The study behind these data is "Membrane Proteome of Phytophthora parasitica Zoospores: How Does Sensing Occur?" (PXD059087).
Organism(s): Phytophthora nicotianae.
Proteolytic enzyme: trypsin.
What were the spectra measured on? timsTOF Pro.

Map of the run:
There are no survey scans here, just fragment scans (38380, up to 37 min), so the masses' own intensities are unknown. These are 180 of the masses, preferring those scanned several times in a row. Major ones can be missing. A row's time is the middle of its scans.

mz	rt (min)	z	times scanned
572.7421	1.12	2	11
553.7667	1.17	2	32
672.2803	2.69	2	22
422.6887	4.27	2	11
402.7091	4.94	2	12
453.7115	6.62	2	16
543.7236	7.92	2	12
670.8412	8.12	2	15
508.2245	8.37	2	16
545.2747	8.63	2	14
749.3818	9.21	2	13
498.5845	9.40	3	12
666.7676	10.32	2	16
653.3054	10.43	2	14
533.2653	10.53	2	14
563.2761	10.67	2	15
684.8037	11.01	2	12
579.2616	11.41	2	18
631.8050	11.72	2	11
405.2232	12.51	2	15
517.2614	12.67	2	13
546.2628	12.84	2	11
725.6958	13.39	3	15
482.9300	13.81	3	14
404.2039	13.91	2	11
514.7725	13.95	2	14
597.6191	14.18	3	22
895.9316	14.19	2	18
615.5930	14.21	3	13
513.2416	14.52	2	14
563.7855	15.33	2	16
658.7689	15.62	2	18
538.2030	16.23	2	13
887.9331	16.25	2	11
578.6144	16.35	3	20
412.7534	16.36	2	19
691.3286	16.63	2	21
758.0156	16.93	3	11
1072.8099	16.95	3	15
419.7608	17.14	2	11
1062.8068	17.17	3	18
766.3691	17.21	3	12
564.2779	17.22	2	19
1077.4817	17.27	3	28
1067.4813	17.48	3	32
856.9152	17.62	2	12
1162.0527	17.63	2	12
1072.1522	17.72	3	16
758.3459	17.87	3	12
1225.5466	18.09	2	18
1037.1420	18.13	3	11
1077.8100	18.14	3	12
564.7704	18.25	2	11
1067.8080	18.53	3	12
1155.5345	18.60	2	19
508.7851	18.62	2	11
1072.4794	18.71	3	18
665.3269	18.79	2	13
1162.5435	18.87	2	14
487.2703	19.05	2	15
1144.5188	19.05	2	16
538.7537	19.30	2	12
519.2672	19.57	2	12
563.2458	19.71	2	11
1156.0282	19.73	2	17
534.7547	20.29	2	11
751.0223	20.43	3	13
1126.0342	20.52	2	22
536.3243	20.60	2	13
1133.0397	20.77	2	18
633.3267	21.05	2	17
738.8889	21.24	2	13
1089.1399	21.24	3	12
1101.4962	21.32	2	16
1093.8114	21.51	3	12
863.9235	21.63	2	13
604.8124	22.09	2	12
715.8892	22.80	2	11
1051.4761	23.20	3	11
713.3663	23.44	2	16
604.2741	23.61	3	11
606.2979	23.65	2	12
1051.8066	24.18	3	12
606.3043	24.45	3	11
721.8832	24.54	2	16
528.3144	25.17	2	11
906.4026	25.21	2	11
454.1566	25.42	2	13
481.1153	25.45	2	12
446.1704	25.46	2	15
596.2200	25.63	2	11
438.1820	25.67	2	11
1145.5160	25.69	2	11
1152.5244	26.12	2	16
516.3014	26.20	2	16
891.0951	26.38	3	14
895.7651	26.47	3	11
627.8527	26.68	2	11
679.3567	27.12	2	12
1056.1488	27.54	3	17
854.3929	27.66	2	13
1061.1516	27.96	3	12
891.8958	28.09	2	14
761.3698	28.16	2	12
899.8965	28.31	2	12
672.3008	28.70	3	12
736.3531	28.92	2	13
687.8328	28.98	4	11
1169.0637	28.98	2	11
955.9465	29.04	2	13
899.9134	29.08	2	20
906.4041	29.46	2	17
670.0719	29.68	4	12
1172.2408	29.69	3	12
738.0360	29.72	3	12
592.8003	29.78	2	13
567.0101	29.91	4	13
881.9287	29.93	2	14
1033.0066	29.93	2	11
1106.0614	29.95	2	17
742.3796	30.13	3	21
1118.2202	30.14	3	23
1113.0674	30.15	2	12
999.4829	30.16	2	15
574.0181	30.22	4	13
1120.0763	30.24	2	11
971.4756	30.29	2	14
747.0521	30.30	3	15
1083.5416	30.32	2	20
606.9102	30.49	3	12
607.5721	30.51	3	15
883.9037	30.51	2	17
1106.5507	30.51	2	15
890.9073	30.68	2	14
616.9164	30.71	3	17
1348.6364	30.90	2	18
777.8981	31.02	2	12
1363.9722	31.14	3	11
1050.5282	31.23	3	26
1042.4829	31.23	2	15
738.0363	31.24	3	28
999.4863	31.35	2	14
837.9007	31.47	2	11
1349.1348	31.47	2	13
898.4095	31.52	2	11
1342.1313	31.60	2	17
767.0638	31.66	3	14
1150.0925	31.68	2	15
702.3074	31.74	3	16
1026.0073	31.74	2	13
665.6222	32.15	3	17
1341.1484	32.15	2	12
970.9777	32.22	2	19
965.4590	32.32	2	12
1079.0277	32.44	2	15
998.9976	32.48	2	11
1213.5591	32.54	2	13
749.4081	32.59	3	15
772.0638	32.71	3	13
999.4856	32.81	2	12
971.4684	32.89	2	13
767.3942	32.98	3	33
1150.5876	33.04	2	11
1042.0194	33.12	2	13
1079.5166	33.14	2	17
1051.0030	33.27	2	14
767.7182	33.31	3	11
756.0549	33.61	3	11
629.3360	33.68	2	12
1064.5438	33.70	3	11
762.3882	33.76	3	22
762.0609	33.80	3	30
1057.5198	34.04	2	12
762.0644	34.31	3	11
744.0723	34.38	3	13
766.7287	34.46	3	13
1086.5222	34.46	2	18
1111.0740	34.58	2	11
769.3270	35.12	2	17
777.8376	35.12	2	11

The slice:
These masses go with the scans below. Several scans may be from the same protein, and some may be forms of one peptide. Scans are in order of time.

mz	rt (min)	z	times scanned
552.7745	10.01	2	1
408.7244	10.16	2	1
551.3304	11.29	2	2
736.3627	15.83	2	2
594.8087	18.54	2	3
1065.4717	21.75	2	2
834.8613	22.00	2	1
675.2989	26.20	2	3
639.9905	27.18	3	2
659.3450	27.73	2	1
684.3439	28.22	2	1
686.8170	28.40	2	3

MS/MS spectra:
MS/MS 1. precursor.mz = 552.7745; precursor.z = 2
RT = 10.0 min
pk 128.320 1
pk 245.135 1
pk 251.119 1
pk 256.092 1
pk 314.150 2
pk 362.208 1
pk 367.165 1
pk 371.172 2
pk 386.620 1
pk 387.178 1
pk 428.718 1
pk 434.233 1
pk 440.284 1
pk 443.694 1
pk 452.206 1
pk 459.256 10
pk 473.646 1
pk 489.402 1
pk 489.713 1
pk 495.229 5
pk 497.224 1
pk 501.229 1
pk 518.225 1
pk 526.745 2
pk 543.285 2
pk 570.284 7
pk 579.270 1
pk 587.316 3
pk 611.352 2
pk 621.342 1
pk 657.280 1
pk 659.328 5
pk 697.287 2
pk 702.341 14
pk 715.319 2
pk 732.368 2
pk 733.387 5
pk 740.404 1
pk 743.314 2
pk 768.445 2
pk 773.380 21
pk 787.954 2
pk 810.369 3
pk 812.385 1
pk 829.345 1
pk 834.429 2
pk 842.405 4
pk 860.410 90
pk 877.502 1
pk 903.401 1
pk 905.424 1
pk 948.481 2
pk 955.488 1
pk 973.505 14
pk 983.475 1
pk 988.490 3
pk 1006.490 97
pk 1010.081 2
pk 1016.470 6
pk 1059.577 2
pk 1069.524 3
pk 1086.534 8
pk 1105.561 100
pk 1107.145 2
Proposed sequence: MLSADQPSAGK
Probability: 99%
Alternative assignments: none
Matched peaks: 245.135 b2; 314.150 b3-H2O; 362.208 y4; 459.256 y5; 518.225 b5; 570.284 y6-NH3; 587.316 y6; 702.341 y7; 773.380 y8; 842.405 y9-H2O; 860.410 y9; 955.488 y10-H2O; 973.505 y10

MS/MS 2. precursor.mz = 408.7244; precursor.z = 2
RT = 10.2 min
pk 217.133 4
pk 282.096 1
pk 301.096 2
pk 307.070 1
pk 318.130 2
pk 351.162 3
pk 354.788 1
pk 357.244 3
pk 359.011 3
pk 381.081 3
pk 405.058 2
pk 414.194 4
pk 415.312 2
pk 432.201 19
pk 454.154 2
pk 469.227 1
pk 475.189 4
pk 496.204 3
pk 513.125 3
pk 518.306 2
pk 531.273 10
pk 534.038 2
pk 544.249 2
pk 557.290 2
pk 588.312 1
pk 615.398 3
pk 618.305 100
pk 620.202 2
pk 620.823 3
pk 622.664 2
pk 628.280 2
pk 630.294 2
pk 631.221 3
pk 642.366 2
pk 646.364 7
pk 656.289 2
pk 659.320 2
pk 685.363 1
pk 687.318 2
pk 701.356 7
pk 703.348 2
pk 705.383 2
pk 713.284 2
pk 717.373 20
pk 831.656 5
Proposed sequence: VVSVPC(+57.02)R
Probability: 90%
Alternative assignments: none
Matched peaks: 414.194 y3-H2O; 432.201 y3; 531.273 y4; 618.305 y5; 717.373 y6

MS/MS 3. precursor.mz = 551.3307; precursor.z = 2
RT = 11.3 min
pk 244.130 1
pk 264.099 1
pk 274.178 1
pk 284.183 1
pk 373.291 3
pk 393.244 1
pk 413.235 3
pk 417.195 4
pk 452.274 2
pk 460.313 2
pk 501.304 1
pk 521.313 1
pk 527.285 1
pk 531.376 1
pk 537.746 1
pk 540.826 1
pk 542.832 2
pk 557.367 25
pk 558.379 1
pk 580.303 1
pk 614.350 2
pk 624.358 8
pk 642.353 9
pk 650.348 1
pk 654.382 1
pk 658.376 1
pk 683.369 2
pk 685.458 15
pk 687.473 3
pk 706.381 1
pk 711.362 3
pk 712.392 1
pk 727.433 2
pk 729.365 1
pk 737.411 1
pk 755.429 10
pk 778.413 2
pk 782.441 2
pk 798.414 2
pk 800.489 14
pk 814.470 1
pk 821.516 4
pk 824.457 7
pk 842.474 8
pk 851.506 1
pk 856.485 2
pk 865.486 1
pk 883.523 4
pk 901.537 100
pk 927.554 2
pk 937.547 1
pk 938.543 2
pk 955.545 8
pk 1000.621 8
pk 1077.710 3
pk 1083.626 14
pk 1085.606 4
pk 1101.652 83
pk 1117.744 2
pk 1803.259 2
Proposed sequence: TVTDKPSLIK
Probability: 99%
Alternative assignments: none
Matched peaks: 244.130 int. DK; 274.178 a3; 417.195 b4; 460.313 y4; 527.285 b5-H2O; 557.367 y5; 614.350 a6; 642.353 b6; 685.458 y6; 711.362 b7-H2O; 729.365 b7; 800.489 y7; 814.470 a8; 824.457 b8-H2O; 842.474 b8; 883.523 y8-H2O; 901.537 y8; 927.554 a9; 937.547 b9-H2O; 955.545 b9; 1000.621 y9; 1101.652 precursor

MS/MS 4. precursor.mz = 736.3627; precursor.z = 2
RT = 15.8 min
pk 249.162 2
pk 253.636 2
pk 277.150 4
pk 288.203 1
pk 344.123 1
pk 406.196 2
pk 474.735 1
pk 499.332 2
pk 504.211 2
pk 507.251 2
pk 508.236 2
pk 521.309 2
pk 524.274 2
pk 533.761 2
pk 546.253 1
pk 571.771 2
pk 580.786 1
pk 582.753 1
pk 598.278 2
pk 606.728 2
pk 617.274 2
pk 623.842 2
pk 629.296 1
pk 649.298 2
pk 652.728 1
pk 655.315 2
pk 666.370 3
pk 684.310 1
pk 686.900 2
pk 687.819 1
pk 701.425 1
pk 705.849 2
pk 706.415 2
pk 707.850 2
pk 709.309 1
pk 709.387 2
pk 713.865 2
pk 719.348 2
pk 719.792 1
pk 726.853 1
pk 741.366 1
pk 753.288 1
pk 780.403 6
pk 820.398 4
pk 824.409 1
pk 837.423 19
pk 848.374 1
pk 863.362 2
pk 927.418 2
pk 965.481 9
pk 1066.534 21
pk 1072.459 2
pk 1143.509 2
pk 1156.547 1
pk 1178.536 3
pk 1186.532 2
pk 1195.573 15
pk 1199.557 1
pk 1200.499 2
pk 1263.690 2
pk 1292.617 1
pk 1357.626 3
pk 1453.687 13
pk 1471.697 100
Proposed sequence: YIETQGNSQYLR
Probability: 99%
Alternative assignments: none
Matched peaks: 249.162 a2; 277.150 b2; 288.203 y2; 406.196 b3; 474.735 y8-NH3++; 507.251 b4; 533.761 y9++; 598.278 y10++; 666.370 y5; 780.403 y6; 820.398 y7-NH3; 837.423 y7; 965.481 y8; 1066.534 y9; 1178.536 y10-NH3; 1195.573 y10

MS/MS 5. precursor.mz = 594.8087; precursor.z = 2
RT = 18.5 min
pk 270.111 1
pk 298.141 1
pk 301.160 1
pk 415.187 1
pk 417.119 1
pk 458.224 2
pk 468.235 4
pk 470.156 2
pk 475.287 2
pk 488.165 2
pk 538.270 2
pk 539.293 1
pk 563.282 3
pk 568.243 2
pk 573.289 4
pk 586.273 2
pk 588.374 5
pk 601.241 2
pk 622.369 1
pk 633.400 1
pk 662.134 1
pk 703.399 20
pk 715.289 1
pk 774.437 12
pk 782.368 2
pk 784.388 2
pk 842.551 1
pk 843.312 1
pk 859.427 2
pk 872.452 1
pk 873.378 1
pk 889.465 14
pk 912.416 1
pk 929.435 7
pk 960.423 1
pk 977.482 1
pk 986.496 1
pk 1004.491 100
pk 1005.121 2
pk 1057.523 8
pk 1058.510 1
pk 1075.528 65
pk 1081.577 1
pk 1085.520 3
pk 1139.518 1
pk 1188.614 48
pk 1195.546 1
Proposed sequence: LAN(+0.98)DAAVTEKR
Probability: 90%
Alternative assignments: none
Matched peaks: 415.187 b4; 538.270 y10++; 703.399 y6; 774.437 y7; 872.452 y8-NH3; 889.465 y8; 986.496 y9-H2O; 1004.491 y9; 1057.523 y10-H2O; 1058.510 y10-NH3; 1075.528 y10; 1188.614 precursor

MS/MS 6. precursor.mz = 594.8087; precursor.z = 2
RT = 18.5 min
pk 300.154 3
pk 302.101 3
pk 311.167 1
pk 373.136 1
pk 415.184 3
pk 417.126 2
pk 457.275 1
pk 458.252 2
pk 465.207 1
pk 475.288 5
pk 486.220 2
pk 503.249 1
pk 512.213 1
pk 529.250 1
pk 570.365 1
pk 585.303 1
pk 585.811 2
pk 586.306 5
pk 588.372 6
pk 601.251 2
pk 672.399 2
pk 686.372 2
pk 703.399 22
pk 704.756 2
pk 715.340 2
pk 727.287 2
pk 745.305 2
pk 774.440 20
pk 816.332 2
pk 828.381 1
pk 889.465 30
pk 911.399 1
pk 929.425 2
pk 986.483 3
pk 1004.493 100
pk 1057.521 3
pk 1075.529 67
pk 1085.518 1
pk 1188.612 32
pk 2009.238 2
Same precursor as scan 5 and at about the same time. The peaks in common include scan 5's b4, y6, y7, y8, y9 and y10.
Proposed sequence: LAN(+0.98)DAAVTEKR
Probability: 90%
Alternative assignments: none
Matched peaks: 300.154 b3; 415.184 b4; 486.220 b5; 585.811 precursor-H2O++; 586.306 precursor-NH3++; 686.372 y6-NH3; 703.399 y6; 774.440 y7; 889.465 y8; 986.483 y9-H2O; 1004.493 y9; 1057.521 y10-H2O; 1075.529 y10; 1188.612 precursor

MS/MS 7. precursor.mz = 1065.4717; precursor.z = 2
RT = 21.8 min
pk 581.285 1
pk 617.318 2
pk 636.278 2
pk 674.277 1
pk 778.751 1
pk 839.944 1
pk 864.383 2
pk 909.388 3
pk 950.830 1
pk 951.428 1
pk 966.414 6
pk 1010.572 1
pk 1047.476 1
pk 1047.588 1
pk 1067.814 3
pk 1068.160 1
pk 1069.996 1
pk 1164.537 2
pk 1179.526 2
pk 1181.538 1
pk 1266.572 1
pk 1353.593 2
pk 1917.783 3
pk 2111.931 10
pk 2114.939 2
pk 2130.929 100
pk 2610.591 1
Proposed sequence: IVTDTSC(+57.02)SSGGVGC(+57.02)IDSVC(+57.02)R
Probability: 90%
Alternative assignments: none
Matched peaks: 617.318 b6; 636.278 y5; 864.383 b8; 909.388 y7; 966.414 y8; 1047.476 y9-H2O; 1164.537 b12; 1179.526 y11; 1266.572 y12; 1353.593 y13; 1917.783 y18

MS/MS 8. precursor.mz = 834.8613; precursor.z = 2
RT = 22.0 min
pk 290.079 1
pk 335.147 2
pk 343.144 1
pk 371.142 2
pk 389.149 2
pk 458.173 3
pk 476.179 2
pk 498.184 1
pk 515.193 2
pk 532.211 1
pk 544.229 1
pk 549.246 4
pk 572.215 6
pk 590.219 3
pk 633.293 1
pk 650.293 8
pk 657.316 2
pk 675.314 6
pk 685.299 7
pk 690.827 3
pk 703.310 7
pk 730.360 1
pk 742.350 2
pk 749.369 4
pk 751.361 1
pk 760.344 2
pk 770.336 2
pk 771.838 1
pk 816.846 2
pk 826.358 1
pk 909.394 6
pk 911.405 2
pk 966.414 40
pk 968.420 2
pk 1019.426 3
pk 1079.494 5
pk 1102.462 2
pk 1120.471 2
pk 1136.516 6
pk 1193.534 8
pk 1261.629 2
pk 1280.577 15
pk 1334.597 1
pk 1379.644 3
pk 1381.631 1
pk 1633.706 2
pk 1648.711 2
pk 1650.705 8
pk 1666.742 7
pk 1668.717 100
Proposed sequence: EC(+57.02)VSGGIGC(+57.02)VTDVC(+57.02)R
Probability: 99%
Alternative assignments: none
Matched peaks: 290.079 b2; 335.147 y2; 371.142 b3-H2O; 389.149 b3; 458.173 b4-H2O; 476.179 b4; 515.193 b5-H2O; 532.211 y4-NH3; 549.246 y4; 572.215 b6-H2O; 590.219 b6; 650.293 y5; 675.314 a7; 685.299 b7-H2O; 703.310 b7; 749.369 y6; 760.344 b8; 770.336 y14++; 826.358 precursor-NH3++; 909.394 y7; 966.414 y8; 1019.426 b10; 1079.494 y9; 1102.462 b11-H2O; 1120.471 b11; 1136.516 y10; 1193.534 y11; 1280.577 y12; 1334.597 b13; 1379.644 y13; 1668.717 precursor

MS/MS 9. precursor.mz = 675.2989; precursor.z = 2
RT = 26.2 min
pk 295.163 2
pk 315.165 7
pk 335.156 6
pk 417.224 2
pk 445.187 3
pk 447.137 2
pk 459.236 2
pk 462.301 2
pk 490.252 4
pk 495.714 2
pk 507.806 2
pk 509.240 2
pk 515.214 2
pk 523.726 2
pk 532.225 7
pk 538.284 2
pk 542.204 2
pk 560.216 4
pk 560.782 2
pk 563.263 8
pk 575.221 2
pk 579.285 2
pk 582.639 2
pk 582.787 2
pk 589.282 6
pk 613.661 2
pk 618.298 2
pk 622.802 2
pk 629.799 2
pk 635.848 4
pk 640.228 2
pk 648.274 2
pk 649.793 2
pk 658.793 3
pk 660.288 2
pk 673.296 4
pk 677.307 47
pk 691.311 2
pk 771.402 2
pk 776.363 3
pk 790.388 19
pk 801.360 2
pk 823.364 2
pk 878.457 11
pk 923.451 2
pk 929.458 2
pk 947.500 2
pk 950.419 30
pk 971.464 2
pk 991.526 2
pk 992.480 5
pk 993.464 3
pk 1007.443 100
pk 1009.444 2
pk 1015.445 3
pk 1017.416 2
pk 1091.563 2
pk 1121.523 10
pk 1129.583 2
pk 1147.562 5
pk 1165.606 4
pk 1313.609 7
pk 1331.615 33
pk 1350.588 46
Proposed sequence: DGGLGC(+57.02)INDLC(+57.02)R
Probability: 99%
Alternative assignments: none
Matched peaks: 335.156 y2; 445.187 int. GC(+57.02)IN; 495.714 y8-NH3++; 542.204 b6-H2O; 560.216 b6; 563.263 y4; 589.282 y10++; 660.288 y5-NH3; 673.296 b7; 677.307 y5; 790.388 y6; 950.419 y7; 1007.443 y8; 1015.445 b10

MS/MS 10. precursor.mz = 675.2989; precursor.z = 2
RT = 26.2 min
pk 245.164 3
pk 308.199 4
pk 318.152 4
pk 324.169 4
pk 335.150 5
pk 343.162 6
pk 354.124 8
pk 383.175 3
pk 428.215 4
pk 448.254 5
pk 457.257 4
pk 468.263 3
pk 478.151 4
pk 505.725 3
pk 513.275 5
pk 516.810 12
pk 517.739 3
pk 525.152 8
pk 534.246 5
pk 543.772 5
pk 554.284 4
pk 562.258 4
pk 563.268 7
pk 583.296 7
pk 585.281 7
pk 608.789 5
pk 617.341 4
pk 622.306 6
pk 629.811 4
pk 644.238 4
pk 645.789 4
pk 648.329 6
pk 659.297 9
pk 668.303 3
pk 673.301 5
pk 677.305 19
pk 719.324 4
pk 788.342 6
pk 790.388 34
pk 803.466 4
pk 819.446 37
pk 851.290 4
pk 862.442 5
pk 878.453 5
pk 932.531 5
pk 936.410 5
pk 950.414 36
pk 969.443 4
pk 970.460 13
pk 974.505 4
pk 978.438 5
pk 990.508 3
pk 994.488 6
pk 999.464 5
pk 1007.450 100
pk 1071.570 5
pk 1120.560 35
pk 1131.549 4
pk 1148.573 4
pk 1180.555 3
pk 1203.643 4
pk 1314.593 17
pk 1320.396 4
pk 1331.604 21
Same precursor as scan 9 and at about the same time. Recurring here: scan 9's b7, y2, y4, y5, y6, y7 and y8.
Proposed sequence: DGGLGC(+57.02)INDLC(+57.02)R
Probability: 99%
Alternative assignments: none
Matched peaks: 335.150 y2; 343.162 b4; 563.268 y4; 608.789 y11-H2O++; 659.297 y5-H2O; 673.301 b7; 677.305 y5; 790.388 y6; 950.414 y7; 1007.450 y8

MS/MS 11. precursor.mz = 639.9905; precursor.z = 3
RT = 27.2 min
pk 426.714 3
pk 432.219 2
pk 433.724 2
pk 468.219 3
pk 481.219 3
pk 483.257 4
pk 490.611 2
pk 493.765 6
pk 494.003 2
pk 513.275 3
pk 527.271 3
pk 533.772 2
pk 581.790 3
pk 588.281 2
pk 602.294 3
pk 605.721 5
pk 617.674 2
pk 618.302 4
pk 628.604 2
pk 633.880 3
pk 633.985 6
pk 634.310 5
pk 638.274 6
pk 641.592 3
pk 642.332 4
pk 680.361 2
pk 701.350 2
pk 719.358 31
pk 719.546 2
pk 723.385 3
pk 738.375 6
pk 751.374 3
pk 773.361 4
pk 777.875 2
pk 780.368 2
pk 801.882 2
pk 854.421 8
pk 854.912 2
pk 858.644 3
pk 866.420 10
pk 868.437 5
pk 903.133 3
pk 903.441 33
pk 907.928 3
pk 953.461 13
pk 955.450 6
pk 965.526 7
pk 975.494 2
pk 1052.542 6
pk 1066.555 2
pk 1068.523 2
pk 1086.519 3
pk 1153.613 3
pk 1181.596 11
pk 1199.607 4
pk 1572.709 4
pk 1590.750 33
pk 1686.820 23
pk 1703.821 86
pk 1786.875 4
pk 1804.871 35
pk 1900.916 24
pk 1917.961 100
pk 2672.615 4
Proposed sequence: ITIDGHTNLSFTEDVQK
Probability: 99%
Alternative assignments: none
Matched peaks: 426.714 b8++; 433.724 y7++; 468.219 y8-H2O++; 483.257 b9++; 533.772 y9++; 581.790 y10-H2O++; 602.294 y16+++; 618.302 y5; 633.985 precursor-H2O+++; 634.310 precursor-NH3+++; 701.350 y6-H2O; 719.358 y6; 738.375 b7; 866.420 y7; 953.461 y8; 1052.542 b10; 1066.555 y9; 1181.596 b11-H2O; 1199.607 b11; 1572.709 y14-H2O; 1590.750 y14; 1686.820 y15-NH3; 1703.821 y15; 1786.875 y16-H2O; 1804.871 y16; 1917.961 precursor

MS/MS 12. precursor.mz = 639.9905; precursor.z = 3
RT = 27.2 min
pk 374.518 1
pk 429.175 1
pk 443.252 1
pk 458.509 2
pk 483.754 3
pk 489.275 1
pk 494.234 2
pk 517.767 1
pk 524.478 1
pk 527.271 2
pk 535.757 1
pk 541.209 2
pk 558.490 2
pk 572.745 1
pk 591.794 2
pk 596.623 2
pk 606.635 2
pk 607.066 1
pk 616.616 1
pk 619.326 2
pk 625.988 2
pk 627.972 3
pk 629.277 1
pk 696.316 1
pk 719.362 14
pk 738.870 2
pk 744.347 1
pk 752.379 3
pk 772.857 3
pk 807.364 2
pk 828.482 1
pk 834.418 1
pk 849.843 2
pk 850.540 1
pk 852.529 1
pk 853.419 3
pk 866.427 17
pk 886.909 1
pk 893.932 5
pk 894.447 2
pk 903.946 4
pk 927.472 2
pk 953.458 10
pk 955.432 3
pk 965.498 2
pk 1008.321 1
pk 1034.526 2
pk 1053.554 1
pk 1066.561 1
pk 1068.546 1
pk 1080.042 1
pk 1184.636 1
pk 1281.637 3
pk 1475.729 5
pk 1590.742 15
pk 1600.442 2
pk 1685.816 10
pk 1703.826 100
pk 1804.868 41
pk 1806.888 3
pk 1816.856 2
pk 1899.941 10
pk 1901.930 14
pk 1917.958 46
Same precursor as scan 11 and at about the same time. Recurring here: that scan's y6, y7, y8, y9, y14, y15 and y16.
Proposed sequence: ITIDGHTNLSFTEDVQK
Probability: 99%
Alternative assignments: none
Matched peaks: 443.252 b4; 489.275 y4; 517.767 b10-H2O++; 591.794 b11-NH3++; 619.326 b6-H2O; 719.362 y6; 772.857 b14++; 834.418 b8-H2O; 866.427 y7; 893.932 y16-H2O++; 953.458 y8; 965.498 b9; 1034.526 b10-H2O; 1066.561 y9; 1281.637 y11; 1475.729 y13; 1590.742 y14; 1685.816 y15-H2O; 1703.826 y15; 1804.868 y16; 1917.958 precursor

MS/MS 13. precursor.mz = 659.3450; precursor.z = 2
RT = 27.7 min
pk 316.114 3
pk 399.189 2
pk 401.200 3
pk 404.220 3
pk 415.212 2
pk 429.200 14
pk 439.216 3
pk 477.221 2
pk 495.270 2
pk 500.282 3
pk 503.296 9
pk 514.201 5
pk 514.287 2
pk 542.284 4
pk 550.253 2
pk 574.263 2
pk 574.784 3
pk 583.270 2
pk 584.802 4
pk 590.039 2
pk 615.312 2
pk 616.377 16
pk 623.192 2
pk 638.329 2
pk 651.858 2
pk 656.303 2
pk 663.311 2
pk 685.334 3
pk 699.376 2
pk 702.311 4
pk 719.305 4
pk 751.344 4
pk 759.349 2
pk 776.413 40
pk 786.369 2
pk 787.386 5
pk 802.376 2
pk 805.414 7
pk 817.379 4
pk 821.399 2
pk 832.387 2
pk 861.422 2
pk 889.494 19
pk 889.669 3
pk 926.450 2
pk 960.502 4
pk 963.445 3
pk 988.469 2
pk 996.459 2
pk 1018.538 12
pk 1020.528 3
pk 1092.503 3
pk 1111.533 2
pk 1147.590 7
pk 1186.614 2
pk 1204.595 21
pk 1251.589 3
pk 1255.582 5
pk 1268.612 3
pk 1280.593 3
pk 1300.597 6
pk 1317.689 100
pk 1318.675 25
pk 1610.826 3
Proposed sequence: IGEELC(+57.02)INTIR
Probability: 99%
Alternative assignments: none
Matched peaks: 316.114 int. GEE; 429.200 b4; 503.296 y4; 514.287 a5; 542.284 b5; 616.377 y5; 702.311 b6; 776.413 y6; 889.494 y7; 1018.538 y8; 1147.590 y9; 1204.595 y10; 1317.689 precursor

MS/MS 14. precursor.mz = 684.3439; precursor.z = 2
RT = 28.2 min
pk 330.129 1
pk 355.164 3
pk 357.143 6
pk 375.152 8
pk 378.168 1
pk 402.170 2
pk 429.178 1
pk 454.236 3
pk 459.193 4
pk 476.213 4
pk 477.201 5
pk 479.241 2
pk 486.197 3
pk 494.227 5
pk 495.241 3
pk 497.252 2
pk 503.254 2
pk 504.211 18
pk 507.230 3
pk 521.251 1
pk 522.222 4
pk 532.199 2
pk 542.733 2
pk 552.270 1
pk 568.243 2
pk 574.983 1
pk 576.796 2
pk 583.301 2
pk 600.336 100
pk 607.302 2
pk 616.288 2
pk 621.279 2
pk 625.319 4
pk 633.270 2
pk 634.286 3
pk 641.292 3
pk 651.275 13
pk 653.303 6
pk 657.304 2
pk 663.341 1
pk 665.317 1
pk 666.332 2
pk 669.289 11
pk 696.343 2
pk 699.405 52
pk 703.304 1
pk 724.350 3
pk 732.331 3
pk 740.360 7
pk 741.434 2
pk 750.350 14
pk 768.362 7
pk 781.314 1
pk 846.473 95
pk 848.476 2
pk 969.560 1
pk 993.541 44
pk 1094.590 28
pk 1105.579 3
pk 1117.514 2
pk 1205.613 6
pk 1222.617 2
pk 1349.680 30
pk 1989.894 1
Proposed sequence: GSETFFVPEQVK
Probability: 90%
Alternative assignments: none
Matched peaks: 355.164 int. PEQ; 357.143 b4-H2O; 375.152 b4; 378.168 int. ETF; 494.227 a5; 504.211 b5-H2O; 522.222 b5; 600.336 y5; 641.292 a6; 651.275 b6-H2O; 669.289 b6; 699.405 y6; 740.360 a7; 750.350 b7-H2O; 768.362 b7; 846.473 y7; 993.541 y8; 1094.590 y9; 1205.613 y10-H2O

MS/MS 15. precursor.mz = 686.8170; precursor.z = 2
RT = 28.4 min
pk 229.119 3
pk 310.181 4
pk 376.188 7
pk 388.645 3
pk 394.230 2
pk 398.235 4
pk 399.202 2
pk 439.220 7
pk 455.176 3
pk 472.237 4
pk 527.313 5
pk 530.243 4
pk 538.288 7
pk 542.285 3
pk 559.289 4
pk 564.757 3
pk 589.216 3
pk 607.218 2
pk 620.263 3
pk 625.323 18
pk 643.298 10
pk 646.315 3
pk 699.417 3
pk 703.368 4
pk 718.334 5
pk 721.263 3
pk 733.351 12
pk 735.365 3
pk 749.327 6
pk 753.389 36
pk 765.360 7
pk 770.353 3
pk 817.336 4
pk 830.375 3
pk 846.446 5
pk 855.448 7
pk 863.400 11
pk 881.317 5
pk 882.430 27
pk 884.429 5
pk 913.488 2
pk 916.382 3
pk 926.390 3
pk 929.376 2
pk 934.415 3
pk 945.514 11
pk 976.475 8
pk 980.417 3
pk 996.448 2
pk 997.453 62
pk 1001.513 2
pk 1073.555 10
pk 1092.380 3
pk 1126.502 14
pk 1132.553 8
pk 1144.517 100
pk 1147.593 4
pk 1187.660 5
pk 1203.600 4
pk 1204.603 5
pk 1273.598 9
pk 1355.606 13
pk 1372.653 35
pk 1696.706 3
Proposed sequence: DLFDEQSVEYK
Probability: 99%
Alternative assignments: none
Matched peaks: 229.119 b2; 310.181 y2; 376.188 b3; 439.220 y3; 538.288 y4; 620.263 b5; 625.323 y5; 735.365 y6-H2O; 753.389 y6; 817.336 b7-H2O; 882.430 y7; 934.415 b8; 980.417 y8-NH3; 997.453 y8; 1126.502 y9-H2O; 1144.517 y9
Another precursor seems to contribute: VAAGVLC(+57.02)ELAQDK [z=2] - 703.368 y6; 863.400 y7; 913.488 b9; 976.475 y8

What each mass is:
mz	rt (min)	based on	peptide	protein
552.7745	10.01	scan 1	MLSADQPSAGK	Transketolase (W2JT15)
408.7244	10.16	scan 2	VVSVPC(+57.02)R	Transketolase (W2JT15)
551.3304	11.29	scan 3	TVTDKPSLIK	Transketolase (W2JT15)
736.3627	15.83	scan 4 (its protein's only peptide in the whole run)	YIETQGNSQYLR	Uncharacterized protein (W2I605) (rests on one peptide)
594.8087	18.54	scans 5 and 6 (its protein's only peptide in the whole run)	LAN(+0.98)DAAVTEKR	Dynein heavy chain 6 (A0A0W8CHB7) (rests on one peptide)
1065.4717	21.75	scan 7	IVTDTSC(+57.02)SSGGVGC(+57.02)IDSVC(+57.02)R	Uncharacterized protein (W2GJE9)
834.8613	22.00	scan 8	EC(+57.02)VSGGIGC(+57.02)VTDVC(+57.02)R	Uncharacterized protein (W2GJE9)
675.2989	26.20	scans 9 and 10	DGGLGC(+57.02)INDLC(+57.02)R	Uncharacterized protein (W2GJE9)
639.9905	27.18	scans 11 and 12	ITIDGHTNLSFTEDVQK	Transketolase (W2JT15)
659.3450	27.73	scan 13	IGEELC(+57.02)INTIR	Transketolase (W2JT15)
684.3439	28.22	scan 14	GSETFFVPEQVK	Transketolase (W2JT15)
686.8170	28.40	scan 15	DLFDEQSVEYK	Transketolase (W2JT15)

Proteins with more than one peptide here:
- Scans 1, 2, 3, 11, 12, 13, 14 and 15: 7 peptides of Transketolase (L916_00996, W2JT15). These scans cover residues 11-32, 196-212, 243-252, 290-301 and 592-609 of its 696 residues.
- Scans 7, 8, 9 and 10: 3 peptides of Uncharacterized protein (L915_11663, W2GJE9). These scans cover residues 213-224, 336-350 and 657-676 of its 798 residues.